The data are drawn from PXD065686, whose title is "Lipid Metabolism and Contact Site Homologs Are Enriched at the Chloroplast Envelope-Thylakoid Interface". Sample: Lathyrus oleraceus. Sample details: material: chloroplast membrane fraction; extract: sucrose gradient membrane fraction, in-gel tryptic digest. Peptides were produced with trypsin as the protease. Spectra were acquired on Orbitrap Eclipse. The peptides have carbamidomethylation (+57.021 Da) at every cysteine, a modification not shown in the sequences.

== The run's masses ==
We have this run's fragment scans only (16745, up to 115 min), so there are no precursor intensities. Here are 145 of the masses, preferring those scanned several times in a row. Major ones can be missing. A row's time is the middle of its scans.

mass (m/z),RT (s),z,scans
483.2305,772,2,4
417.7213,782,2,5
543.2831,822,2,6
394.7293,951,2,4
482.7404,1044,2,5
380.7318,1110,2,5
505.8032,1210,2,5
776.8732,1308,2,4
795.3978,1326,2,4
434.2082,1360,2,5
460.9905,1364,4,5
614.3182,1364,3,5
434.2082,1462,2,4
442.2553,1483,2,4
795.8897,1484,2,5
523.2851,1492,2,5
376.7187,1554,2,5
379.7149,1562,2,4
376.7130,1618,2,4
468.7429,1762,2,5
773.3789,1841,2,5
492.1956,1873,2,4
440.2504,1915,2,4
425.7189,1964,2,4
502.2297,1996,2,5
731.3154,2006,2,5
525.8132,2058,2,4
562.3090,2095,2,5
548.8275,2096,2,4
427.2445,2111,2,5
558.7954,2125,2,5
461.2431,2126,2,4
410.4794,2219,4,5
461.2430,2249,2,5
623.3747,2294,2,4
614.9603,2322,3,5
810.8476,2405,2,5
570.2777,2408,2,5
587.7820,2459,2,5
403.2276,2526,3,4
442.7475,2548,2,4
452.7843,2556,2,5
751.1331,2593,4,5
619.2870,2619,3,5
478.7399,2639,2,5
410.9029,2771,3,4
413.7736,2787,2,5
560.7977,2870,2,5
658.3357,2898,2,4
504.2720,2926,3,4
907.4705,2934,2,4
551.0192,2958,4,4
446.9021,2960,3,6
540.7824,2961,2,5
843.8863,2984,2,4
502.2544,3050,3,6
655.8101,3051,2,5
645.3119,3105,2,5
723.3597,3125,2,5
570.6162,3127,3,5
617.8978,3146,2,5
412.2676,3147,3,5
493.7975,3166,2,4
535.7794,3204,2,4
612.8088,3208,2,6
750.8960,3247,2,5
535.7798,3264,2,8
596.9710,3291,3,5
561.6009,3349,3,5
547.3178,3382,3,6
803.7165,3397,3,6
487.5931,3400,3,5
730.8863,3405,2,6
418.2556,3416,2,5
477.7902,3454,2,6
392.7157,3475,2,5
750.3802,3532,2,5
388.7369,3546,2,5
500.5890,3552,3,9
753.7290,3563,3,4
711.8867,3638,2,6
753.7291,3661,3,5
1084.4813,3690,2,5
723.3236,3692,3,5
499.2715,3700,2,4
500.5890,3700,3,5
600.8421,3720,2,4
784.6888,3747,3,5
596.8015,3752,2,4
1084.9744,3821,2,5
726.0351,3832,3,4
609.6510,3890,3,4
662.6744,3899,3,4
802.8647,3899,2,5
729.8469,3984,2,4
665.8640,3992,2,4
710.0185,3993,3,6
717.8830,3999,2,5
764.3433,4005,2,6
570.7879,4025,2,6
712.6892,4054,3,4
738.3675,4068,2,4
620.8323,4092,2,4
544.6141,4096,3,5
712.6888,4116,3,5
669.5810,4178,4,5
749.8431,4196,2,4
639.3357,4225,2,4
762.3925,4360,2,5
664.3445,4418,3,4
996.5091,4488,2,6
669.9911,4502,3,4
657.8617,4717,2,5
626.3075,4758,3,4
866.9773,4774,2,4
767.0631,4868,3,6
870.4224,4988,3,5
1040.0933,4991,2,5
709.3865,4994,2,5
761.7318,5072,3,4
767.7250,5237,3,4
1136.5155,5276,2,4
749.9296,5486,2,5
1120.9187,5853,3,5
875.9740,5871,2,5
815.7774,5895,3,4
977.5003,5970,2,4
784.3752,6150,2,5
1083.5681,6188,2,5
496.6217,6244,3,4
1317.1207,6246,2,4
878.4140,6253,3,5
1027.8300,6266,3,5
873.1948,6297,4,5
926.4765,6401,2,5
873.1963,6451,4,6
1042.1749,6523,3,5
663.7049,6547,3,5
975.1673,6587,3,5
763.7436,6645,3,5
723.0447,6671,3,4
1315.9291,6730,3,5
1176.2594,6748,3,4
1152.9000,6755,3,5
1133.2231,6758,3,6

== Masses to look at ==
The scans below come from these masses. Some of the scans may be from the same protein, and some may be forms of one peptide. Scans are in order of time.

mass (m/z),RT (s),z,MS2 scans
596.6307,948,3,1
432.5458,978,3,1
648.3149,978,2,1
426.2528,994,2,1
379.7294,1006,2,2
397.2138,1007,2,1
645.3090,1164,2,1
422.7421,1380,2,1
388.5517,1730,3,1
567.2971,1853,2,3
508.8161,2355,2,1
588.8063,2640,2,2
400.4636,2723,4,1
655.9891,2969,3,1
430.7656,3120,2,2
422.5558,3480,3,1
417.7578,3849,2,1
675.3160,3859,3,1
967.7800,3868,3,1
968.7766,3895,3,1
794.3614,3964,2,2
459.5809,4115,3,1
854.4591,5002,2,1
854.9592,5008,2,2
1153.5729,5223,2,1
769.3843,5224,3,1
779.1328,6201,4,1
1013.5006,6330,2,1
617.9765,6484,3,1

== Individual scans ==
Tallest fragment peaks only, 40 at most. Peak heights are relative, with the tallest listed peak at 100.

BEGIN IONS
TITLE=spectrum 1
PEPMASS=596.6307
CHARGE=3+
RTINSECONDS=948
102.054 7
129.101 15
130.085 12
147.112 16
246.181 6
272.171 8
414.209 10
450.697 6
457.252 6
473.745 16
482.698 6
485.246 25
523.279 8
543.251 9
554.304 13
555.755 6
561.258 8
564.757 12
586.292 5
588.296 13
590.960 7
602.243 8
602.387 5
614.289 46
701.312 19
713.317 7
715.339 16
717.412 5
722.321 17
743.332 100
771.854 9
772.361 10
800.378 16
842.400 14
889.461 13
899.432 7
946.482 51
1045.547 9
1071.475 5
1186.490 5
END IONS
Suggested sequence: REQAEEVGGDDKEVVK (0.99)
Source protein: Magnesium-protoporphyrin IX methyltransferase C-terminal domain-containing protein (KIW84_071032, A0A9D4VH96)
Fragment ions: 147.112 [y1], 246.181 [y2], 602.387 [y5], 717.412 [y6], 889.461 [y8], 946.482 [y9], 473.745 [y9 2+], 1045.547 [y10], 523.279 [y10 2+], 414.209 [b3], 485.246 [b4], 614.289 [b5], 743.332 [b6], 842.400 [b7], 1071.475 [b10], 1186.490 [b11], 722.321 [b13 2+], 771.854 [b14 2+], 129.101 [y1-H2O], 130.085 [y1-NH3], 713.317 [b13-H2O 2+], 457.252 [a4], 586.292 [a5], 715.339 [a6], 590.960 [precursor-NH3 3+], 102.054 [E immonium], 772.361 [b14 2+ iso1]

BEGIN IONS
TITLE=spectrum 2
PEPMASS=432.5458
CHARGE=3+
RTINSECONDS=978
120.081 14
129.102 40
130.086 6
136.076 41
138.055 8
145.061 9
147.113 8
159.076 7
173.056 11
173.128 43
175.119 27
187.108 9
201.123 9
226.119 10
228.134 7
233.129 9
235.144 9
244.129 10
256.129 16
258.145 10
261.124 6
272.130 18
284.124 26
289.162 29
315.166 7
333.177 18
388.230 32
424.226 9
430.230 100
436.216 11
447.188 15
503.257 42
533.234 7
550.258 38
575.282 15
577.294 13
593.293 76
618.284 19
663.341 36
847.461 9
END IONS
Suggested sequence: KIYGDTDDVNR (0.99)
Source protein: Magnesium-protoporphyrin IX methyltransferase C-terminal domain-containing protein (KIW84_071032, A0A9D4VH96)
Fragment ions: 175.119 [y1], 289.162 [y2], 388.230 [y3], 503.257 [y4], 618.284 [y5], 577.294 [b5], 136.076 [Y immonium]

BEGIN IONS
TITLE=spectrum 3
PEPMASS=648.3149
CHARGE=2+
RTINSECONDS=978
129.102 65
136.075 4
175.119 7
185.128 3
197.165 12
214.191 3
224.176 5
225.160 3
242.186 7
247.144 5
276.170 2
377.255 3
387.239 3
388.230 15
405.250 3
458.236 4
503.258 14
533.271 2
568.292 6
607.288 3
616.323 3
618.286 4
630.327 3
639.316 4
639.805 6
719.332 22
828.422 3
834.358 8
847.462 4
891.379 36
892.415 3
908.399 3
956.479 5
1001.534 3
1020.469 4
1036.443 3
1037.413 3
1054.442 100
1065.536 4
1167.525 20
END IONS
The same neutral mass as scan 2, at another charge and at about the same time. Recurring here: that scan's y1, y3, y4 and y5.
Suggested sequence: KIYGDTDDVNR (0.99)
Source protein: Magnesium-protoporphyrin IX methyltransferase C-terminal domain-containing protein (KIW84_071032, A0A9D4VH96)
Fragment ions: 175.119 [y1], 388.230 [y3], 503.258 [y4], 618.286 [y5], 719.332 [y6], 834.358 [y7], 891.379 [y8], 1054.442 [y9], 1167.525 [y10], 242.186 [b2], 405.250 [b3], 908.399 [b8], 1037.413 [y9-NH3], 224.176 [b2-H2O], 225.160 [b2-NH3], 387.239 [b3-H2O], 214.191 [a2], 377.255 [a3], 639.805 [precursor-NH3 2+], 136.075 [Y immonium]

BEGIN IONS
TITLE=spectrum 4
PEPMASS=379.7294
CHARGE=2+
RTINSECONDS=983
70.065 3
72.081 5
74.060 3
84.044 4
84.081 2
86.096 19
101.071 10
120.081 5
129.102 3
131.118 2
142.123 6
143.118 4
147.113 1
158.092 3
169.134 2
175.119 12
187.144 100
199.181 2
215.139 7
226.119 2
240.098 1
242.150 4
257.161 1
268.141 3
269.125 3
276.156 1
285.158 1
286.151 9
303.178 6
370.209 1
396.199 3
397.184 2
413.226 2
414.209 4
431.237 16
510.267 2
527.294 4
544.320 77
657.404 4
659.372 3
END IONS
Suggested sequence: ITLGAGAR (0.70); or something unlisted (0.30)
Source protein: Uncharacterized protein (KIW84_050932, A0A9D5ACT2), if the peptide is right
Fragment ions: 175.119 [y1], 303.178 [y3], 431.237 [y5], 544.320 [y6], 215.139 [b2], 158.092 [y1-NH3], 286.151 [y3-NH3], 414.209 [y5-NH3], 527.294 [y6-NH3], 187.144 [a2], 242.150 [internal-LGA], 74.060 [T immonium], 86.096 [L/I immonium]

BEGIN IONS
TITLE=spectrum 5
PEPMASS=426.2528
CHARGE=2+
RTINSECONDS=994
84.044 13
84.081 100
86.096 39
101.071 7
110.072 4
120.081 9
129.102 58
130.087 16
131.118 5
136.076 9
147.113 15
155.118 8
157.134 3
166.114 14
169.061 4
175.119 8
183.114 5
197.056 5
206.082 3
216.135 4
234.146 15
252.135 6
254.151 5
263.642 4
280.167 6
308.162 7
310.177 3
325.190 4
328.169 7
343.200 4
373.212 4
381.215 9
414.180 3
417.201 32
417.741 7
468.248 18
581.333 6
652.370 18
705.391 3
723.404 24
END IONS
Suggested sequence: KAAISFSK (0.99)
Source protein: Uncharacterized protein (KIW84_073813, A0A9D4ZW25)
Fragment ions: 147.113 [y1], 234.146 [y2], 381.215 [y3], 468.248 [y4], 581.333 [y5], 652.370 [y6], 723.404 [y7], 705.391 [b7], 129.102 [y1-H2O], 130.087 [y1-NH3], 216.135 [y2-H2O], 183.114 [b2-NH3], 254.151 [b3-NH3], 417.741 [precursor-NH3 2+], 343.200 [internal-AAIS], 84.081 [K-NH3 immonium], 86.096 [L/I immonium], 120.081 [F immonium]

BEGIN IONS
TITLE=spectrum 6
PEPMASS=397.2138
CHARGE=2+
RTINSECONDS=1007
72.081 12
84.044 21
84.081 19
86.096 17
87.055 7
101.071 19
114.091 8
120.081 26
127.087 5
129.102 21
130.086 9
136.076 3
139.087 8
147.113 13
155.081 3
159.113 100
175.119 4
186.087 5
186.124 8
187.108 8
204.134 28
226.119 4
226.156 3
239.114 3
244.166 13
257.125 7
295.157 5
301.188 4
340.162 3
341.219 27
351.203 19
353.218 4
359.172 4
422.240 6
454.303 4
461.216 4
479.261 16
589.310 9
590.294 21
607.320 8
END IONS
Suggested sequence: SVQGAFGK (0.99)
Source protein: Zinc metalloprotease egy1 (KIW84_032921, A0A9D5B2Z6)
Fragment ions: 147.113 [y1], 204.134 [y2], 351.203 [y3], 422.240 [y4], 479.261 [y5], 607.320 [y6], 187.108 [b2], 590.294 [b6], 129.102 [y1-H2O], 130.086 [y1-NH3], 186.124 [y2-H2O], 159.113 [a2], 186.087 [internal-QG], 257.125 [internal-QGA], 72.081 [V immonium], 84.044 [Q-NH3 immonium], 84.081 [K-NH3 immonium], 101.071 [Q immonium], 120.081 [F immonium]

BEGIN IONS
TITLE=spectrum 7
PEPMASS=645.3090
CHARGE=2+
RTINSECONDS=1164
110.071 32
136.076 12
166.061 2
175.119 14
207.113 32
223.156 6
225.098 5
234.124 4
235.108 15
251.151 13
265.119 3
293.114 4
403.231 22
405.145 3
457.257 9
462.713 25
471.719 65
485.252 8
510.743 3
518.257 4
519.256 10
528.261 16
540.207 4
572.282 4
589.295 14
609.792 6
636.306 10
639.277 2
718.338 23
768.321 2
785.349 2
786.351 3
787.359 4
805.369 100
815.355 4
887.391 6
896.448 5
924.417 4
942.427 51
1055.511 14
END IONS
Suggested sequence: AYLHSEADVER (0.99)
Source protein: Magnesium-protoporphyrin IX methyltransferase C-terminal domain-containing protein (KIW84_071032, A0A9D4VH96)
Fragment ions: 175.119 [y1], 403.231 [y3], 518.257 [y4], 589.295 [y5], 718.338 [y6], 805.369 [y7], 942.427 [y8], 471.719 [y8 2+], 1055.511 [y9], 528.261 [y9 2+], 609.792 [y10 2+], 235.108 [b2], 485.252 [b4], 572.282 [b5], 887.391 [b8], 787.359 [y7-H2O], 924.417 [y8-H2O], 462.713 [y8-H2O 2+], 519.256 [y9-H2O 2+], 207.113 [a2], 457.257 [a4], 636.306 [precursor-H2O 2+], 223.156 [internal-LH-CO], 225.098 [internal-HS], 251.151 [internal-LH], 110.071 [H immonium], 136.076 [Y immonium]

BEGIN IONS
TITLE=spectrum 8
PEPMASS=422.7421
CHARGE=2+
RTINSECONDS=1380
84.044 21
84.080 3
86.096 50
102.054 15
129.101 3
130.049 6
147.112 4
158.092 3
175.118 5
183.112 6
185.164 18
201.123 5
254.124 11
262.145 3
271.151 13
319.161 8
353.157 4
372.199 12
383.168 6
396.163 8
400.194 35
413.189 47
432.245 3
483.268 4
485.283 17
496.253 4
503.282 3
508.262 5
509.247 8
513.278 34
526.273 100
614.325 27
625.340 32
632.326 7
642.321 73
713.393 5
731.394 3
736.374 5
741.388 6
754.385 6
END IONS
Suggested sequence: LVEAIGDK (0.99)
Source protein: Zinc metalloprotease egy1 (KIW84_032921, A0A9D5B2Z6)
Fragment ions: 147.112 [y1], 319.161 [y3], 432.245 [y4], 503.282 [y5], 632.326 [y6], 731.394 [y7], 129.101 [y1-H2O], 185.164 [a2], 84.044 [E-H2O immonium], 84.080 [K-NH3 immonium], 86.096 [L/I immonium], 102.054 [E immonium]

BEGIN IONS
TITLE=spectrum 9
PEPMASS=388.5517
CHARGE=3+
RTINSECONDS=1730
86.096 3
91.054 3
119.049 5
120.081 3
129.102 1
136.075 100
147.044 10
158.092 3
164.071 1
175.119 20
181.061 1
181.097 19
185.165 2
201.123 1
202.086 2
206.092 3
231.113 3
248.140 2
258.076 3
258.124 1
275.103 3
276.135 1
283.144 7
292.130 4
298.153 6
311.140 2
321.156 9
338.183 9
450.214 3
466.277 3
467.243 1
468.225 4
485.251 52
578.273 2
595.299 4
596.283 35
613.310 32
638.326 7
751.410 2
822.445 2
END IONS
Compared with scan 8, this peptide measures about 319.16 Da heavier. Moved by the same mass: scan 8's y1 to 466.277 (y3 here), y3 to 638.326 (y5 here), y4 to 751.410 (y6 here), y5 to 822.445 (y7 here).
Suggested sequence: LVEAIGDKYR (0.99)
Source protein: Zinc metalloprotease egy1 (KIW84_032921, A0A9D5B2Z6)
Fragment ions: 175.119 [y1], 338.183 [y2], 466.277 [y3], 638.326 [y5], 751.410 [y6], 822.445 [y7], 158.092 [y1-NH3], 321.156 [y2-NH3], 467.243 [y8-H2O 2+], 185.165 [a2], 86.096 [L/I immonium], 136.075 [Y immonium]

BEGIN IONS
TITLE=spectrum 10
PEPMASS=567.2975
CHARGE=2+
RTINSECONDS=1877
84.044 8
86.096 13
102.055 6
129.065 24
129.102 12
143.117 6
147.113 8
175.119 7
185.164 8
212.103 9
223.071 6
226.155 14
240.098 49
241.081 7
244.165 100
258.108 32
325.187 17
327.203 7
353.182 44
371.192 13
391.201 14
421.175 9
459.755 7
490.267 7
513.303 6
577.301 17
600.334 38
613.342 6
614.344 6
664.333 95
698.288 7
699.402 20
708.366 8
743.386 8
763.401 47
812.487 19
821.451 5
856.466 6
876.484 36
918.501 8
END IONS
Suggested sequence: EQLVSSVM(ox)PK (0.99)
Source protein: Magnesium-protoporphyrin IX methyltransferase C-terminal domain-containing protein (KIW84_071032, A0A9D4VH96)
Fragment ions: 147.113 [y1], 244.165 [y2], 391.201 [y3], 490.267 [y4], 577.301 [y5], 664.333 [y6], 763.401 [y7], 876.484 [y8], 258.108 [b2], 371.192 [b3], 743.386 [b7], 129.102 [y1-H2O], 226.155 [y2-H2O], 327.203 [y3-CH4SO], 513.303 [y5-CH4SO], 600.334 [y6-CH4SO], 699.402 [y7-CH4SO], 812.487 [y8-CH4SO], 240.098 [b2-H2O], 241.081 [b2-NH3], 353.182 [b3-H2O], 102.055 [a1], 421.175 [internal-SSVM(ox)], 84.044 [E-H2O immonium], 86.096 [L/I immonium]

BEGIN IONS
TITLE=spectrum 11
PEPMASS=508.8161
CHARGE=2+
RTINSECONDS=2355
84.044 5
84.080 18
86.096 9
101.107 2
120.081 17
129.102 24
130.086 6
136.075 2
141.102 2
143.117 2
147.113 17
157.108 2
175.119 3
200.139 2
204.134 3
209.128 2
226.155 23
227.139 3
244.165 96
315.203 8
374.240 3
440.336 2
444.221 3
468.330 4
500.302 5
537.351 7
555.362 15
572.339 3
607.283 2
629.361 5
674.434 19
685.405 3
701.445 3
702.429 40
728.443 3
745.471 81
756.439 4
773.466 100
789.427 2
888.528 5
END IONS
Suggested sequence: RLVVSFAPK (0.99)
Source protein: Magnesium-protoporphyrin IX methyltransferase C-terminal domain-containing protein (KIW84_071032, A0A9D4VH96)
Fragment ions: 147.113 [y1], 244.165 [y2], 315.203 [y3], 468.330 [b4], 555.362 [b5], 702.429 [b6], 773.466 [b7], 129.102 [y1-H2O], 130.086 [y1-NH3], 227.139 [y2-NH3], 226.155 [b4-NH3 2+], 537.351 [b5-H2O], 685.405 [b6-NH3], 756.439 [b7-NH3], 440.336 [a4], 674.434 [a6], 745.471 [a7], 500.302 [precursor-NH3 2+], 84.080 [K-NH3 immonium], 86.096 [L/I immonium], 101.107 [K immonium], 120.081 [F immonium]

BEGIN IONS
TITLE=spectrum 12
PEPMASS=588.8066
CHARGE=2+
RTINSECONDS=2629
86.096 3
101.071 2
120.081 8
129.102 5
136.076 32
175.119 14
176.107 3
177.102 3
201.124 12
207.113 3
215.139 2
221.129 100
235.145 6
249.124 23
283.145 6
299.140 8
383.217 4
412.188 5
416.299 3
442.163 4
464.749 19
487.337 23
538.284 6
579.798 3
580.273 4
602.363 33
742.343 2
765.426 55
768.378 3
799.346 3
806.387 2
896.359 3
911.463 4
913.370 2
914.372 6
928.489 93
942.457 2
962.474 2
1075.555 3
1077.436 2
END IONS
Suggested sequence: TFYYDALKR (0.99)
Source protein: Magnesium-protoporphyrin IX methyltransferase C-terminal domain-containing protein (KIW84_071032, A0A9D4VH96)
Fragment ions: 175.119 [y1], 416.299 [y3], 487.337 [y4], 602.363 [y5], 765.426 [y6], 383.217 [y6 2+], 928.489 [y7], 464.749 [y7 2+], 1075.555 [y8], 538.284 [y8 2+], 249.124 [b2], 412.188 [b3], 911.463 [y7-NH3], 221.129 [a2], 579.798 [precursor-H2O 2+], 442.163 [internal-YYD], 86.096 [L/I immonium], 120.081 [F immonium], 136.076 [Y immonium]

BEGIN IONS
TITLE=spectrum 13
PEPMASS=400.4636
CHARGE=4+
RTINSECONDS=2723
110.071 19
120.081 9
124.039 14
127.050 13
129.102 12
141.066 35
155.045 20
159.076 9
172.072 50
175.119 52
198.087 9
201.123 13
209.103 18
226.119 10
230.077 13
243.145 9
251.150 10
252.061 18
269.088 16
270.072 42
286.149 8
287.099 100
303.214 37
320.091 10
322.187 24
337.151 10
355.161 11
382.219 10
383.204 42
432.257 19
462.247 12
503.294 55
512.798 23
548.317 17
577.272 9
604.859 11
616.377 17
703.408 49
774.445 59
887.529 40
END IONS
Suggested sequence: ADGM(ox)IAHLASLAEKR (0.99)
Source protein: Magnesium-protoporphyrin IX methyltransferase C-terminal domain-containing protein (KIW84_071032, A0A9D4VH96)
Fragment ions: 175.119 [y1], 303.214 [y2], 432.257 [y3], 503.294 [y4], 616.377 [y5], 703.408 [y6], 774.445 [y7], 887.529 [y8], 512.798 [y9 2+], 548.317 [y10 2+], 604.859 [y11 2+], 243.145 [y4-H2O 2+], 159.076 [a2], 201.123 [internal-SL], 209.103 [internal-AH], 251.150 [internal-HL], 320.091 [internal-DGM(ox)], 322.187 [internal-IAH], 110.071 [H immonium]

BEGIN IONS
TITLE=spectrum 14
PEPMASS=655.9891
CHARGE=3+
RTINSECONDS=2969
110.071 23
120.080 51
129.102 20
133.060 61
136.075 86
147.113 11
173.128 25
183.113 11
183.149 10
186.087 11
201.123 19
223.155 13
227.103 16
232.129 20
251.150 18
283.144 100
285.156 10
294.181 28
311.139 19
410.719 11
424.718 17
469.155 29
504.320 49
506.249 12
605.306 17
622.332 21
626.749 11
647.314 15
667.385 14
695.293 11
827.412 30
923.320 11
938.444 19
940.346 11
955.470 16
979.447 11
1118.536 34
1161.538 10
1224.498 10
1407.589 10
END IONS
Suggested sequence: HLKENPEYQCYPIFK (0.99)
Source protein: magnesium-protoporphyrin IX monomethyl ester (oxidative) cyclase (KIW84_032779, A0A9D4XUV2)
Fragment ions: 147.113 [y1], 294.181 [y2], 504.320 [y4], 667.385 [y5], 827.412 [y6], 955.470 [y7], 1118.536 [y8], 251.150 [b2], 622.332 [b5], 424.718 [b7 2+], 506.249 [b8 2+], 129.102 [y1-H2O], 938.444 [y7-NH3], 605.306 [b5-NH3], 223.155 [a2], 227.103 [internal-PE], 110.071 [H immonium], 120.080 [F immonium], 136.075 [Y immonium]

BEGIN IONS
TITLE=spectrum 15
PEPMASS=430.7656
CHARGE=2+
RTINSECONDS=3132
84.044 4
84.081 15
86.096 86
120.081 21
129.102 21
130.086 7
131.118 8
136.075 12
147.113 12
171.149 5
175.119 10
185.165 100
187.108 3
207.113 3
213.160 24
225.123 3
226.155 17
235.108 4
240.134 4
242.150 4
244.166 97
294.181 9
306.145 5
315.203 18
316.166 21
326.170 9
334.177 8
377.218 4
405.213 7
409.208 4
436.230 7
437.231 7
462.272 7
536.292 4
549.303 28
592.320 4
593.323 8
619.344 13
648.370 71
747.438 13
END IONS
Against scan 11, the neutral mass is about 156.10 Da lighter. The peaks in common include scan 11's y1, y2 and y3.
Suggested sequence: LVVSFAPK (0.99)
Source protein: Magnesium-protoporphyrin IX methyltransferase C-terminal domain-containing protein (KIW84_071032, A0A9D4VH96)
Fragment ions: 147.113 [y1], 244.166 [y2], 315.203 [y3], 462.272 [y4], 549.303 [y5], 648.370 [y6], 747.438 [y7], 213.160 [b2], 129.102 [y1-H2O], 130.086 [y1-NH3], 226.155 [y2-H2O], 185.165 [a2], 187.108 [internal-VS], 207.113 [internal-SF-CO], 235.108 [internal-SF], 306.145 [internal-SFA], 316.166 [internal-FAP], 334.177 [internal-VSF], 405.213 [internal-VSFA], 84.081 [K-NH3 immonium], 86.096 [L/I immonium], 120.081 [F immonium]

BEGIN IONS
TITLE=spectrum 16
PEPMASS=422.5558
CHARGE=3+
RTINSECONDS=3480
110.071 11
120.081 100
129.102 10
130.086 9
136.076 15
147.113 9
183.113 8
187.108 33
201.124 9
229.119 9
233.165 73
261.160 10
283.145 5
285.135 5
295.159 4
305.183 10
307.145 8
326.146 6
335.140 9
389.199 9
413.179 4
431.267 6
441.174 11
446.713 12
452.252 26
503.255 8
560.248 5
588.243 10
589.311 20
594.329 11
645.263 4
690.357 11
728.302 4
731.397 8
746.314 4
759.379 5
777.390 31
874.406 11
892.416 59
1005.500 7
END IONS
Suggested sequence: LFLDSTHFGTK (0.99)
Source protein: NAD(P)H-quinone oxidoreductase subunit 5, chloroplastic (ndhF, A0A0F6NGE6)
Fragment ions: 147.113 [y1], 305.183 [y3], 452.252 [y4], 589.311 [y5], 295.159 [y5 2+], 690.357 [y6], 777.390 [y7], 389.199 [y7 2+], 892.416 [y8], 446.713 [y8 2+], 1005.500 [y9], 503.255 [y9 2+], 261.160 [b2], 129.102 [y1-H2O], 130.086 [y1-NH3], 759.379 [y7-H2O], 874.406 [y8-H2O], 233.165 [a2], 201.124 [internal-LD-CO], 229.119 [internal-LD], 285.135 [internal-HF], 326.146 [internal-STH], 441.174 [internal-DSTH], 110.071 [H immonium], 120.081 [F immonium]

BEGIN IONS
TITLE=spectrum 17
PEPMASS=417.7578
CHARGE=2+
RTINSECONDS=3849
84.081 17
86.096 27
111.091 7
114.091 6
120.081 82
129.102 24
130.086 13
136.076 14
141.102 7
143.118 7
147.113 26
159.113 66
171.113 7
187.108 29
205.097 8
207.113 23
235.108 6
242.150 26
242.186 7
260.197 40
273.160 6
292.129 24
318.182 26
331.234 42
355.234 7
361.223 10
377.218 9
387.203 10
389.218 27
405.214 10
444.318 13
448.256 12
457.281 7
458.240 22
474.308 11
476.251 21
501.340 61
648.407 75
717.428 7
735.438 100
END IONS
Suggested sequence: VSFGLALK (0.99)
Source protein: Zinc metalloprotease egy1 (KIW84_032921, A0A9D5B2Z6)
Fragment ions: 147.113 [y1], 260.197 [y2], 331.234 [y3], 444.318 [y4], 501.340 [y5], 648.407 [y6], 735.438 [y7], 187.108 [b2], 129.102 [y1-H2O], 130.086 [y1-NH3], 242.186 [y2-H2O], 717.428 [y7-H2O], 159.113 [a2], 143.118 [internal-GL-CO], 171.113 [internal-GL], 205.097 [internal-FG], 207.113 [internal-SF-CO], 235.108 [internal-SF], 242.150 [internal-GLA], 292.129 [internal-SFG], 318.182 [internal-FGL], 355.234 [internal-GLAL], 389.218 [internal-FGLA], 405.214 [internal-SFGL], 84.081 [K-NH3 immonium], 86.096 [L/I immonium], 120.081 [F immonium]

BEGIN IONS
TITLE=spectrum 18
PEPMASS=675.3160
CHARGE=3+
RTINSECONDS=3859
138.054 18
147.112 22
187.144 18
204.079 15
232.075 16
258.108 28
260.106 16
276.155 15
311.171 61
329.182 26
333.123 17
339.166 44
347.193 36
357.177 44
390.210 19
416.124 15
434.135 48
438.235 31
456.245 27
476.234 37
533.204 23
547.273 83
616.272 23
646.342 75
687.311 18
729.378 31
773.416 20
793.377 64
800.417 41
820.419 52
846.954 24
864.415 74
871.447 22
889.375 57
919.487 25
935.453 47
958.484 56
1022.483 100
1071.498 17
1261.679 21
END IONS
Suggested sequence: EGAVVCASDISAAM(ox)VAEAEK (0.99)
Source protein: Magnesium-protoporphyrin IX methyltransferase C-terminal domain-containing protein (KIW84_071032, A0A9D4VH96)
Fragment ions: 147.112 [y1], 276.155 [y2], 347.193 [y3], 476.234 [y4], 547.273 [y5], 646.342 [y6], 793.377 [y7], 864.415 [y8], 935.453 [y9], 1022.483 [y10], 258.108 [b3], 357.177 [b4], 456.245 [b5], 616.272 [b6], 687.311 [b7], 889.375 [b9], 329.182 [y3-H2O], 729.378 [y7-CH4SO], 800.417 [y8-CH4SO], 871.447 [y9-CH4SO], 958.484 [y10-CH4SO], 339.166 [b4-H2O], 438.235 [b5-H2O], 204.079 [internal-CA-CO], 232.075 [internal-CA], 260.106 [internal-VC], 434.135 [internal-CASD]

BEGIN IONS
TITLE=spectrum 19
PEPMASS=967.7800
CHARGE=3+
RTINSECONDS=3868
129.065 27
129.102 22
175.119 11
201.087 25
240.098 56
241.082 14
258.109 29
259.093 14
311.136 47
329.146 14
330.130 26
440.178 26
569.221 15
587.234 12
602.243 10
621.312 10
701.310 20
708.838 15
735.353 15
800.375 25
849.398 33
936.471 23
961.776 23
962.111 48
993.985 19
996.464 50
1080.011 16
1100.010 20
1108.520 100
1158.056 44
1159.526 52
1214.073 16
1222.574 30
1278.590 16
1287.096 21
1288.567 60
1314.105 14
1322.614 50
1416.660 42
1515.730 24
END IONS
Suggested sequence: EQAEEVGGDDKEVVKEYFNNNGFQR (0.99)
Source protein: Magnesium-protoporphyrin IX methyltransferase C-terminal domain-containing protein (KIW84_071032, A0A9D4VH96)
Fragment ions: 175.119 [y1], 621.312 [y5], 735.353 [y6], 849.398 [y7], 996.464 [y8], 1159.526 [y9], 1288.567 [y10], 1416.660 [y11], 708.838 [y11 2+], 1515.730 [y12], 936.471 [y15 2+], 993.985 [y16 2+], 1080.011 [y18 2+], 1108.520 [y19 2+], 1158.056 [y20 2+], 1222.574 [y21 2+], 1287.096 [y22 2+], 1322.614 [y23 2+], 258.109 [b2], 329.146 [b3], 587.234 [b5], 1100.010 [y19-NH3 2+], 1214.073 [y21-NH3 2+], 1278.590 [y22-NH3 2+], 1314.105 [y23-NH3 2+], 240.098 [b2-H2O], 241.082 [b2-NH3], 311.136 [b3-H2O], 440.178 [b4-H2O], 569.221 [b5-H2O], 961.776 [precursor-H2O 3+], 962.111 [precursor-NH3 3+], 201.087 [internal-AE], 259.093 [internal-EE], 330.130 [internal-AEE]

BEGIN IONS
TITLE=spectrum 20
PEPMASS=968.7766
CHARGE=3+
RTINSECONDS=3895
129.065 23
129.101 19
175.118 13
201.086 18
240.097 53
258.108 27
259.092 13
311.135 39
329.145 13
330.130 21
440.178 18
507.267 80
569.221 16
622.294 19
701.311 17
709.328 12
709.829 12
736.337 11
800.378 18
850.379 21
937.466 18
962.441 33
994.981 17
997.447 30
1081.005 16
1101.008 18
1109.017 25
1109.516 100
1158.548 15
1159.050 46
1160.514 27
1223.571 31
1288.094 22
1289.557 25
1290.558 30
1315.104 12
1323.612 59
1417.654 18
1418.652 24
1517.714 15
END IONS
Suggested sequence: EQAEEVGGDDKEVVKEYFNNN(deam)GFQR picked at isotope +2 (0.85); or something unlisted (0.15)
Source protein: Magnesium-protoporphyrin IX methyltransferase C-terminal domain-containing protein (KIW84_071032, A0A9D4VH96)
Fragment ions: 175.118 [y1], 507.267 [y4], 622.294 [y5], 736.337 [y6], 850.379 [y7], 997.447 [y8], 1160.514 [y9], 1289.557 [y10], 1417.654 [y11], 709.328 [y11 2+], 1109.017 [y19 2+], 1158.548 [y20 2+], 258.108 [b2], 329.145 [b3], 240.097 [b2-H2O], 311.135 [b3-H2O], 440.178 [b4-H2O], 569.221 [b5-H2O], 962.441 [precursor-NH3 3+], 201.086 [internal-AE], 259.092 [internal-EE], 330.130 [internal-AEE], 709.829 [y11 2+ iso1], 1109.516 [y19 2+ iso1], 1159.050 [y20 2+ iso1], 1290.558 [y10 iso1], 1418.652 [y11 iso1]

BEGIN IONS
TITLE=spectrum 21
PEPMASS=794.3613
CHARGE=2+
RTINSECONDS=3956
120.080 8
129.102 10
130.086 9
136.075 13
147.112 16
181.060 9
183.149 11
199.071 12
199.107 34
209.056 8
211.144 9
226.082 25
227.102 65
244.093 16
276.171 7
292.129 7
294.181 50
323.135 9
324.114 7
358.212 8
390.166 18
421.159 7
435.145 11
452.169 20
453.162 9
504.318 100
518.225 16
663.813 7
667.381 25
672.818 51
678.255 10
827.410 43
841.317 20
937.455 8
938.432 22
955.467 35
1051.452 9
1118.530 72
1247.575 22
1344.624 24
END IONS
Compared with scan 14, the neutral mass is about 378.24 Da lighter. Recurring here: that scan's y1, y2, y4, y5, y6, y7 and y8. Shifted by that mass: scan 14's b5 to 244.093 (b2 here).
Suggested sequence: ENPEYQCYPIFK (0.99)
Source protein: magnesium-protoporphyrin IX monomethyl ester (oxidative) cyclase (KIW84_032779, A0A9D4XUV2)
Fragment ions: 147.112 [y1], 294.181 [y2], 504.318 [y4], 667.381 [y5], 827.410 [y6], 955.467 [y7], 1118.530 [y8], 1247.575 [y9], 1344.624 [y10], 672.818 [y10 2+], 244.093 [b2], 129.102 [y1-H2O], 130.086 [y1-NH3], 276.171 [y2-H2O], 663.813 [y10-H2O 2+], 226.082 [b2-H2O], 323.135 [b3-H2O], 453.162 [b4-NH3], 183.149 [internal-PI-CO], 199.107 [internal-PE-CO], 211.144 [internal-PI], 227.102 [internal-PE], 292.129 [internal-YQ], 358.212 [internal-PIF], 390.166 [internal-PEY], 518.225 [internal-PEYQ], 678.255 [internal-PEYQC], 841.317 [internal-PEYQCY], 120.080 [F immonium], 136.075 [Y immonium]

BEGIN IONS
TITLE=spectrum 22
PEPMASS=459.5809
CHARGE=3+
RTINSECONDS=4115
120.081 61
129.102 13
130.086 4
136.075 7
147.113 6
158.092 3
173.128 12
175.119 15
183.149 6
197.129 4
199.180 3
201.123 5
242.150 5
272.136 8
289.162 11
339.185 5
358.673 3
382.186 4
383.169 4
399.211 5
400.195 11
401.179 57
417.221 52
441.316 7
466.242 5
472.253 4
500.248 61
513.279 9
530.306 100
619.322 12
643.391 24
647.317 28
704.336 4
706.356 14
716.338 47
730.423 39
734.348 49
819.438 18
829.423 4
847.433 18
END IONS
Suggested sequence: REDVFSILQNR (0.99)
Source protein: Zinc metalloprotease egy1 (KIW84_032921, A0A9D5B2Z6)
Fragment ions: 175.119 [y1], 289.162 [y2], 417.221 [y3], 530.306 [y4], 643.391 [y5], 730.423 [y6], 401.179 [b3], 500.248 [b4], 647.317 [b5], 734.348 [b6], 847.433 [b7], 158.092 [y1-NH3], 272.136 [y2-NH3], 399.211 [y3-H2O], 400.195 [y3-NH3], 513.279 [y4-NH3], 383.169 [b3-H2O], 716.338 [b6-H2O], 358.673 [b6-H2O 2+], 829.423 [b7-H2O], 472.253 [b8-NH3 2+], 619.322 [a5], 706.356 [a6], 819.438 [a7], 173.128 [internal-SI-CO], 201.123 [internal-SI], 242.150 [internal-LQ], 120.081 [F immonium]

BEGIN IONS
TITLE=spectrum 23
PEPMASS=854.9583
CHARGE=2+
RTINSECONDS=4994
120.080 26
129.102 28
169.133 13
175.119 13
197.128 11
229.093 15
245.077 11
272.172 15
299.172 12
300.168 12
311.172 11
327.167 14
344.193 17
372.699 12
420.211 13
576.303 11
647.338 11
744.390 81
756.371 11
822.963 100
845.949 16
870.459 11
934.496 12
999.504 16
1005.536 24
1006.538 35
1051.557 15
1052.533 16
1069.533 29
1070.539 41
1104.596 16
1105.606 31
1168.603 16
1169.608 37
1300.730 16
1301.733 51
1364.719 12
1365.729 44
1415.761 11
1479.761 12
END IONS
Suggested sequence: KTNPVVAEIFSLM(ox)SR picked at isotope +1 (0.85); or something unlisted (0.15)
Source protein: magnesium-protoporphyrin IX monomethyl ester (oxidative) cyclase (KIW84_032779, A0A9D4XUV2)
Fragment ions: 175.119 [y1], 756.371 [y6], 1069.533 [y9], 1168.603 [y10], 1364.719 [y12], 344.193 [b3], 934.496 [y8-CH4SO], 1005.536 [y9-CH4SO], 1300.730 [y12-CH4SO], 327.167 [b3-NH3], 845.949 [precursor-NH3 2+], 311.172 [internal-NPV], 120.080 [F immonium], 1006.538 [y9-CH4SO iso1], 1070.539 [y9 iso1], 1169.608 [y10 iso1], 1301.733 [y12-CH4SO iso1], 1365.729 [y12 iso1]

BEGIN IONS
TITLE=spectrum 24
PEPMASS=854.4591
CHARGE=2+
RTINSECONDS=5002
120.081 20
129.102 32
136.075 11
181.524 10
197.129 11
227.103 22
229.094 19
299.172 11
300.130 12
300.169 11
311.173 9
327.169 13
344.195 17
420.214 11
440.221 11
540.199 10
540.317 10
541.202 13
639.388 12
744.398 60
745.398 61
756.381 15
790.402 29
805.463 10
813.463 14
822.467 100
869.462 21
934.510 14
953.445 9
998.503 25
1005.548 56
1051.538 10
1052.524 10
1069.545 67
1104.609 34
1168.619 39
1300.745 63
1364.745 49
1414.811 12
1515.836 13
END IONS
Suggested sequence: KTNPVVAEIFSLM(ox)SR (0.99)
Source protein: magnesium-protoporphyrin IX monomethyl ester (oxidative) cyclase (KIW84_032779, A0A9D4XUV2)
Fragment ions: 756.381 [y6], 869.462 [y7], 998.503 [y8], 1069.545 [y9], 1168.619 [y10], 1364.745 [y12], 790.402 [y14 2+], 344.195 [b3], 540.317 [b5], 639.388 [b6], 805.463 [y7-CH4SO], 934.510 [y8-CH4SO], 1005.548 [y9-CH4SO], 1051.538 [y9-H2O], 1052.524 [y9-NH3], 1104.609 [y10-CH4SO], 1300.745 [y12-CH4SO], 1515.836 [y14-CH4SO], 327.169 [b3-NH3], 822.467 [precursor-CH4SO 2+], 311.173 [internal-NPV], 120.081 [F immonium]

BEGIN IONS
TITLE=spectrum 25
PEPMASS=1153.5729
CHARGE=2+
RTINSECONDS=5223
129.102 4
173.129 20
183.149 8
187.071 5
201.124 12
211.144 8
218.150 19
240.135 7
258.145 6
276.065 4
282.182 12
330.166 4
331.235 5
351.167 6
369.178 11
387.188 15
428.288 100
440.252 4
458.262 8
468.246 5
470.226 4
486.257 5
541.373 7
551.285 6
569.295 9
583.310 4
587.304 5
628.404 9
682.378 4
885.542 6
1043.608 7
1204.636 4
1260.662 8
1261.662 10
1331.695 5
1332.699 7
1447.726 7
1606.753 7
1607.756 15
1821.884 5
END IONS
Suggested sequence: SLEGVTICDAGCGTGSLSIPLAK (0.99)
Source protein: Magnesium-protoporphyrin IX methyltransferase C-terminal domain-containing protein (KIW84_071032, A0A9D4VH96)
Fragment ions: 218.150 [y2], 331.235 [y3], 428.288 [y4], 541.373 [y5], 628.404 [y6], 885.542 [y9], 1043.608 [y11], 1260.662 [y13], 1331.695 [y14], 1606.753 [y16], 201.124 [b2], 330.166 [b3], 387.188 [b4], 486.257 [b5], 587.304 [b6], 129.102 [y1-H2O], 369.178 [b4-H2O], 468.246 [b5-H2O], 569.295 [b6-H2O], 682.378 [b7-H2O], 173.129 [a2], 458.262 [a5], 183.149 [internal-IP-CO], 187.071 [internal-EG], 211.144 [internal-IP], 240.135 [internal-GVT-H2O], 258.145 [internal-GVT], 276.065 [internal-CD], 282.182 [internal-PLA], 1261.662 [y13 iso1], 1332.699 [y14 iso1]

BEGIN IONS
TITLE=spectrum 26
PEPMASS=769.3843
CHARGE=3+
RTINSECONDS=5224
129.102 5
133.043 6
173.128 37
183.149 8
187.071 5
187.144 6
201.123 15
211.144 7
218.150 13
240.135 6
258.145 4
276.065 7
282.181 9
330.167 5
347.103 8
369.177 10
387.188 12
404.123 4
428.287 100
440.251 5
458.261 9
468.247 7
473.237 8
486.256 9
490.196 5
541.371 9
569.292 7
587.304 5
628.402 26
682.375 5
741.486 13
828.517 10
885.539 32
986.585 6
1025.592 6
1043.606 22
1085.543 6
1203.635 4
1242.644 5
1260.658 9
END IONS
The same neutral mass as scan 25, at another charge and at about the same time. The peaks in common include that scan's b6, y2, y4, y5, y6, y9, y11 and y13.
Suggested sequence: SLEGVTICDAGCGTGSLSIPLAK (0.99)
Source protein: Magnesium-protoporphyrin IX methyltransferase C-terminal domain-containing protein (KIW84_071032, A0A9D4VH96)
Fragment ions: 218.150 [y2], 428.287 [y4], 541.371 [y5], 628.402 [y6], 741.486 [y7], 828.517 [y8], 885.539 [y9], 986.585 [y10], 1043.606 [y11], 1203.635 [y12], 1260.658 [y13], 201.123 [b2], 330.167 [b3], 387.188 [b4], 486.256 [b5], 587.304 [b6], 129.102 [y1-H2O], 1025.592 [y11-H2O], 1242.644 [y13-H2O], 369.177 [b4-H2O], 468.247 [b5-H2O], 569.292 [b6-H2O], 682.375 [b7-H2O], 173.128 [a2], 458.261 [a5], 183.149 [internal-IP-CO], 187.071 [internal-EG], 211.144 [internal-IP], 240.135 [internal-GVT-H2O], 258.145 [internal-GVT], 276.065 [internal-CD], 282.181 [internal-PLA], 347.103 [internal-CDA], 404.123 [internal-CDAG], 490.196 [internal-TICD], 133.043 [C(cam) immonium]

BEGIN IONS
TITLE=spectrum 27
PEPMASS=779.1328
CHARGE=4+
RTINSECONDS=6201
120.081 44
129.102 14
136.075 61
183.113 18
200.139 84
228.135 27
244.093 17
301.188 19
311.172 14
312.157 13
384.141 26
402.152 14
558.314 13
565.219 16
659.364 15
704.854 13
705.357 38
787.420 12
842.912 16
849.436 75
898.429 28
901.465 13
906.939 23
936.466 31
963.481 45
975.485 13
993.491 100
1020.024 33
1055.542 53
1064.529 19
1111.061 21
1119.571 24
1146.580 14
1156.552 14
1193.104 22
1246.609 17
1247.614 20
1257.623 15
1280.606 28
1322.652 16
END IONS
Suggested sequence: NLNEEEFQALLQEFKTDYNQTHFVR (0.99)
Source protein: magnesium-protoporphyrin IX monomethyl ester (oxidative) cyclase (KIW84_032779, A0A9D4XUV2)
Fragment ions: 558.314 [y4], 659.364 [y5], 787.420 [y6], 901.465 [y7], 1064.529 [y8], 1280.606 [y10], 704.854 [y11 2+], 842.912 [y13 2+], 906.939 [y14 2+], 963.481 [y15 2+], 1020.024 [y16 2+], 1055.542 [y17 2+], 1119.571 [y18 2+], 1193.104 [y19 2+], 1257.623 [y20 2+], 228.135 [b2], 898.429 [b22 3+], 1111.061 [y18-NH3 2+], 200.139 [a2], 244.093 [internal-NE], 120.081 [F immonium], 136.075 [Y immonium]

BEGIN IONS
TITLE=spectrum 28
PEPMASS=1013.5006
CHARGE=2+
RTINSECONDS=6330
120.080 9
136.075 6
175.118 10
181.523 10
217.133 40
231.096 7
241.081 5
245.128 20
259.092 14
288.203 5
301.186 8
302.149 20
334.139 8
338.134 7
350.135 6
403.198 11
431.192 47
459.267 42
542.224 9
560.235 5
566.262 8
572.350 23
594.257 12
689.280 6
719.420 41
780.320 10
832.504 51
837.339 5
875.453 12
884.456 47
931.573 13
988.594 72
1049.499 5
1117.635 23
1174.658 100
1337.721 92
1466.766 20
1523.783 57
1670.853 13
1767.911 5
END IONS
Suggested sequence: EEPFGEYGEGVLFIGNLR (0.99)
Source protein: Zinc metalloprotease egy1 (KIW84_032921, A0A9D5B2Z6)
Fragment ions: 175.118 [y1], 288.203 [y2], 459.267 [y4], 572.350 [y5], 719.420 [y6], 832.504 [y7], 931.573 [y8], 988.594 [y9], 1117.635 [y10], 1174.658 [y11], 1337.721 [y12], 1466.766 [y13], 1523.783 [y14], 1670.853 [y15], 1767.911 [y16], 884.456 [y16 2+], 259.092 [b2], 560.235 [b5], 689.280 [b6], 875.453 [y16-H2O 2+], 241.081 [b2-H2O], 338.134 [b3-H2O], 542.224 [b5-H2O], 231.096 [a2], 217.133 [internal-PF-CO], 245.128 [internal-PF], 302.149 [internal-PFG], 334.139 [internal-FGE], 350.135 [internal-GEY], 431.192 [internal-EPFG], 594.257 [internal-PFGEY], 120.080 [F immonium], 136.075 [Y immonium]

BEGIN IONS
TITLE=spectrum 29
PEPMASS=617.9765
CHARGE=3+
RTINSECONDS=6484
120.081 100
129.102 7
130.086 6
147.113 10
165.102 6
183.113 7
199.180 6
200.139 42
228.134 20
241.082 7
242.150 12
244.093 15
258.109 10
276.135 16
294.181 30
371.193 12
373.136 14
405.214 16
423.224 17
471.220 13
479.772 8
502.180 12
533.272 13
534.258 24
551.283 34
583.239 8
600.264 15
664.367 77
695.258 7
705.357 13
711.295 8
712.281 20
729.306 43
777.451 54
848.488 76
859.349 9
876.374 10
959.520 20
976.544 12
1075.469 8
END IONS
Suggested sequence: NLNEEEFQALLQEFK (0.99)
Source protein: magnesium-protoporphyrin IX monomethyl ester (oxidative) cyclase (KIW84_032779, A0A9D4XUV2)
Fragment ions: 147.113 [y1], 294.181 [y2], 423.224 [y3], 551.283 [y4], 664.367 [y5], 777.451 [y6], 848.488 [y7], 976.544 [y8], 228.134 [b2], 471.220 [b4], 600.264 [b5], 729.306 [b6], 876.374 [b7], 1075.469 [b9], 129.102 [y1-H2O], 130.086 [y1-NH3], 405.214 [y3-H2O], 533.272 [y4-H2O], 534.258 [y4-NH3], 959.520 [y8-NH3], 479.772 [y8-H2O 2+], 583.239 [b5-NH3], 711.295 [b6-H2O], 712.281 [b6-NH3], 859.349 [b7-NH3], 200.139 [a2], 242.150 [internal-LQ], 244.093 [internal-NE], 258.109 [internal-QE], 276.135 [internal-FQ], 371.193 [internal-LQE], 373.136 [internal-NEE], 502.180 [internal-NEEE], 120.081 [F immonium]

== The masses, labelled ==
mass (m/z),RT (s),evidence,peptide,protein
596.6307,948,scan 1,REQAEEVGGDDKEVVK,Magnesium-protoporphyrin IX methyltransferase C-terminal domain-containing protein (A0A9D4VH96)
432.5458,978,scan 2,KIYGDTDDVNR,Magnesium-protoporphyrin IX methyltransferase C-terminal domain-containing protein (A0A9D4VH96)
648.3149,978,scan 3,KIYGDTDDVNR,Magnesium-protoporphyrin IX methyltransferase C-terminal domain-containing protein (A0A9D4VH96)
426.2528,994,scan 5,KAAISFSK,Uncharacterized protein (A0A9D4ZW25)
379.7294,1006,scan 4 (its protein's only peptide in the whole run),ITLGAGAR (uncertain),"Uncharacterized protein (A0A9D5ACT2), if the peptide is right (rests on one peptide)"
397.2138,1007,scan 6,SVQGAFGK,Zinc metalloprotease egy1 (A0A9D5B2Z6)
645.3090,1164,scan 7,AYLHSEADVER,Magnesium-protoporphyrin IX methyltransferase C-terminal domain-containing protein (A0A9D4VH96)
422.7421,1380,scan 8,LVEAIGDK,Zinc metalloprotease egy1 (A0A9D5B2Z6)
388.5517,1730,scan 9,LVEAIGDKYR,Zinc metalloprotease egy1 (A0A9D5B2Z6)
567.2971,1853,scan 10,EQLVSSVM(ox)PK,Magnesium-protoporphyrin IX methyltransferase C-terminal domain-containing protein (A0A9D4VH96)
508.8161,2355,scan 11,RLVVSFAPK,Magnesium-protoporphyrin IX methyltransferase C-terminal domain-containing protein (A0A9D4VH96)
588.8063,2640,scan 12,TFYYDALKR,Magnesium-protoporphyrin IX methyltransferase C-terminal domain-containing protein (A0A9D4VH96)
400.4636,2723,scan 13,ADGM(ox)IAHLASLAEKR,Magnesium-protoporphyrin IX methyltransferase C-terminal domain-containing protein (A0A9D4VH96)
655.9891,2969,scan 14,HLKENPEYQCYPIFK,magnesium-protoporphyrin IX monomethyl ester (oxidative) cyclase (A0A9D4XUV2)
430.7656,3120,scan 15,LVVSFAPK,Magnesium-protoporphyrin IX methyltransferase C-terminal domain-containing protein (A0A9D4VH96)
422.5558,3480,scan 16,LFLDSTHFGTK,ndhF
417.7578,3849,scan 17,VSFGLALK,Zinc metalloprotease egy1 (A0A9D5B2Z6)
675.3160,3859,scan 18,EGAVVCASDISAAM(ox)VAEAEK,Magnesium-protoporphyrin IX methyltransferase C-terminal domain-containing protein (A0A9D4VH96)
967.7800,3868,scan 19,EQAEEVGGDDKEVVKEYFNNNGFQR,Magnesium-protoporphyrin IX methyltransferase C-terminal domain-containing protein (A0A9D4VH96)
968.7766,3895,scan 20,EQAEEVGGDDKEVVKEYFNNN(deam)GFQR picked at isotope +2,Magnesium-protoporphyrin IX methyltransferase C-terminal domain-containing protein (A0A9D4VH96)
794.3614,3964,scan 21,ENPEYQCYPIFK,magnesium-protoporphyrin IX monomethyl ester (oxidative) cyclase (A0A9D4XUV2)
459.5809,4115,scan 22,REDVFSILQNR,Zinc metalloprotease egy1 (A0A9D5B2Z6)
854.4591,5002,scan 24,KTNPVVAEIFSLM(ox)SR,magnesium-protoporphyrin IX monomethyl ester (oxidative) cyclase (A0A9D4XUV2)
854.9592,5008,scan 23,KTNPVVAEIFSLM(ox)SR picked at isotope +1,magnesium-protoporphyrin IX monomethyl ester (oxidative) cyclase (A0A9D4XUV2)
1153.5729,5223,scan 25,SLEGVTICDAGCGTGSLSIPLAK,Magnesium-protoporphyrin IX methyltransferase C-terminal domain-containing protein (A0A9D4VH96)
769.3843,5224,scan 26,SLEGVTICDAGCGTGSLSIPLAK,Magnesium-protoporphyrin IX methyltransferase C-terminal domain-containing protein (A0A9D4VH96)
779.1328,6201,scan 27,NLNEEEFQALLQEFKTDYNQTHFVR,magnesium-protoporphyrin IX monomethyl ester (oxidative) cyclase (A0A9D4XUV2)
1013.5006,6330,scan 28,EEPFGEYGEGVLFIGNLR,Zinc metalloprotease egy1 (A0A9D5B2Z6)
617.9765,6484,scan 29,NLNEEEFQALLQEFK,magnesium-protoporphyrin IX monomethyl ester (oxidative) cyclase (A0A9D4XUV2)

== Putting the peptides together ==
- Scans 1, 2, 3, 7, 10, 11, 12, 13, 15, 18, 19, 20, 25 and 26: 11 peptides of Magnesium-protoporphyrin IX methyltransferase C-terminal domain-containing protein (KIW84_071032, A0A9D4VH96). These scans cover residues 86-111, 114-124, 149-191, 195-204, 234-265 and 279-289 of its 319 residues.
- Scans 6, 8, 9, 17, 22 and 28: 6 peptides of Zinc metalloprotease egy1 (KIW84_032921, A0A9D5B2Z6). These scans cover residues 149-166, 169-189, 209-216 and 441-448 of its 537 residues.
- Scans 14, 21, 23, 24, 27 and 29: 5 peptides of magnesium-protoporphyrin IX monomethyl ester (oxidative) cyclase (KIW84_032779, A0A9D4XUV2). These scans cover residues 84-108, 154-168 and 228-242 of its 404 residues.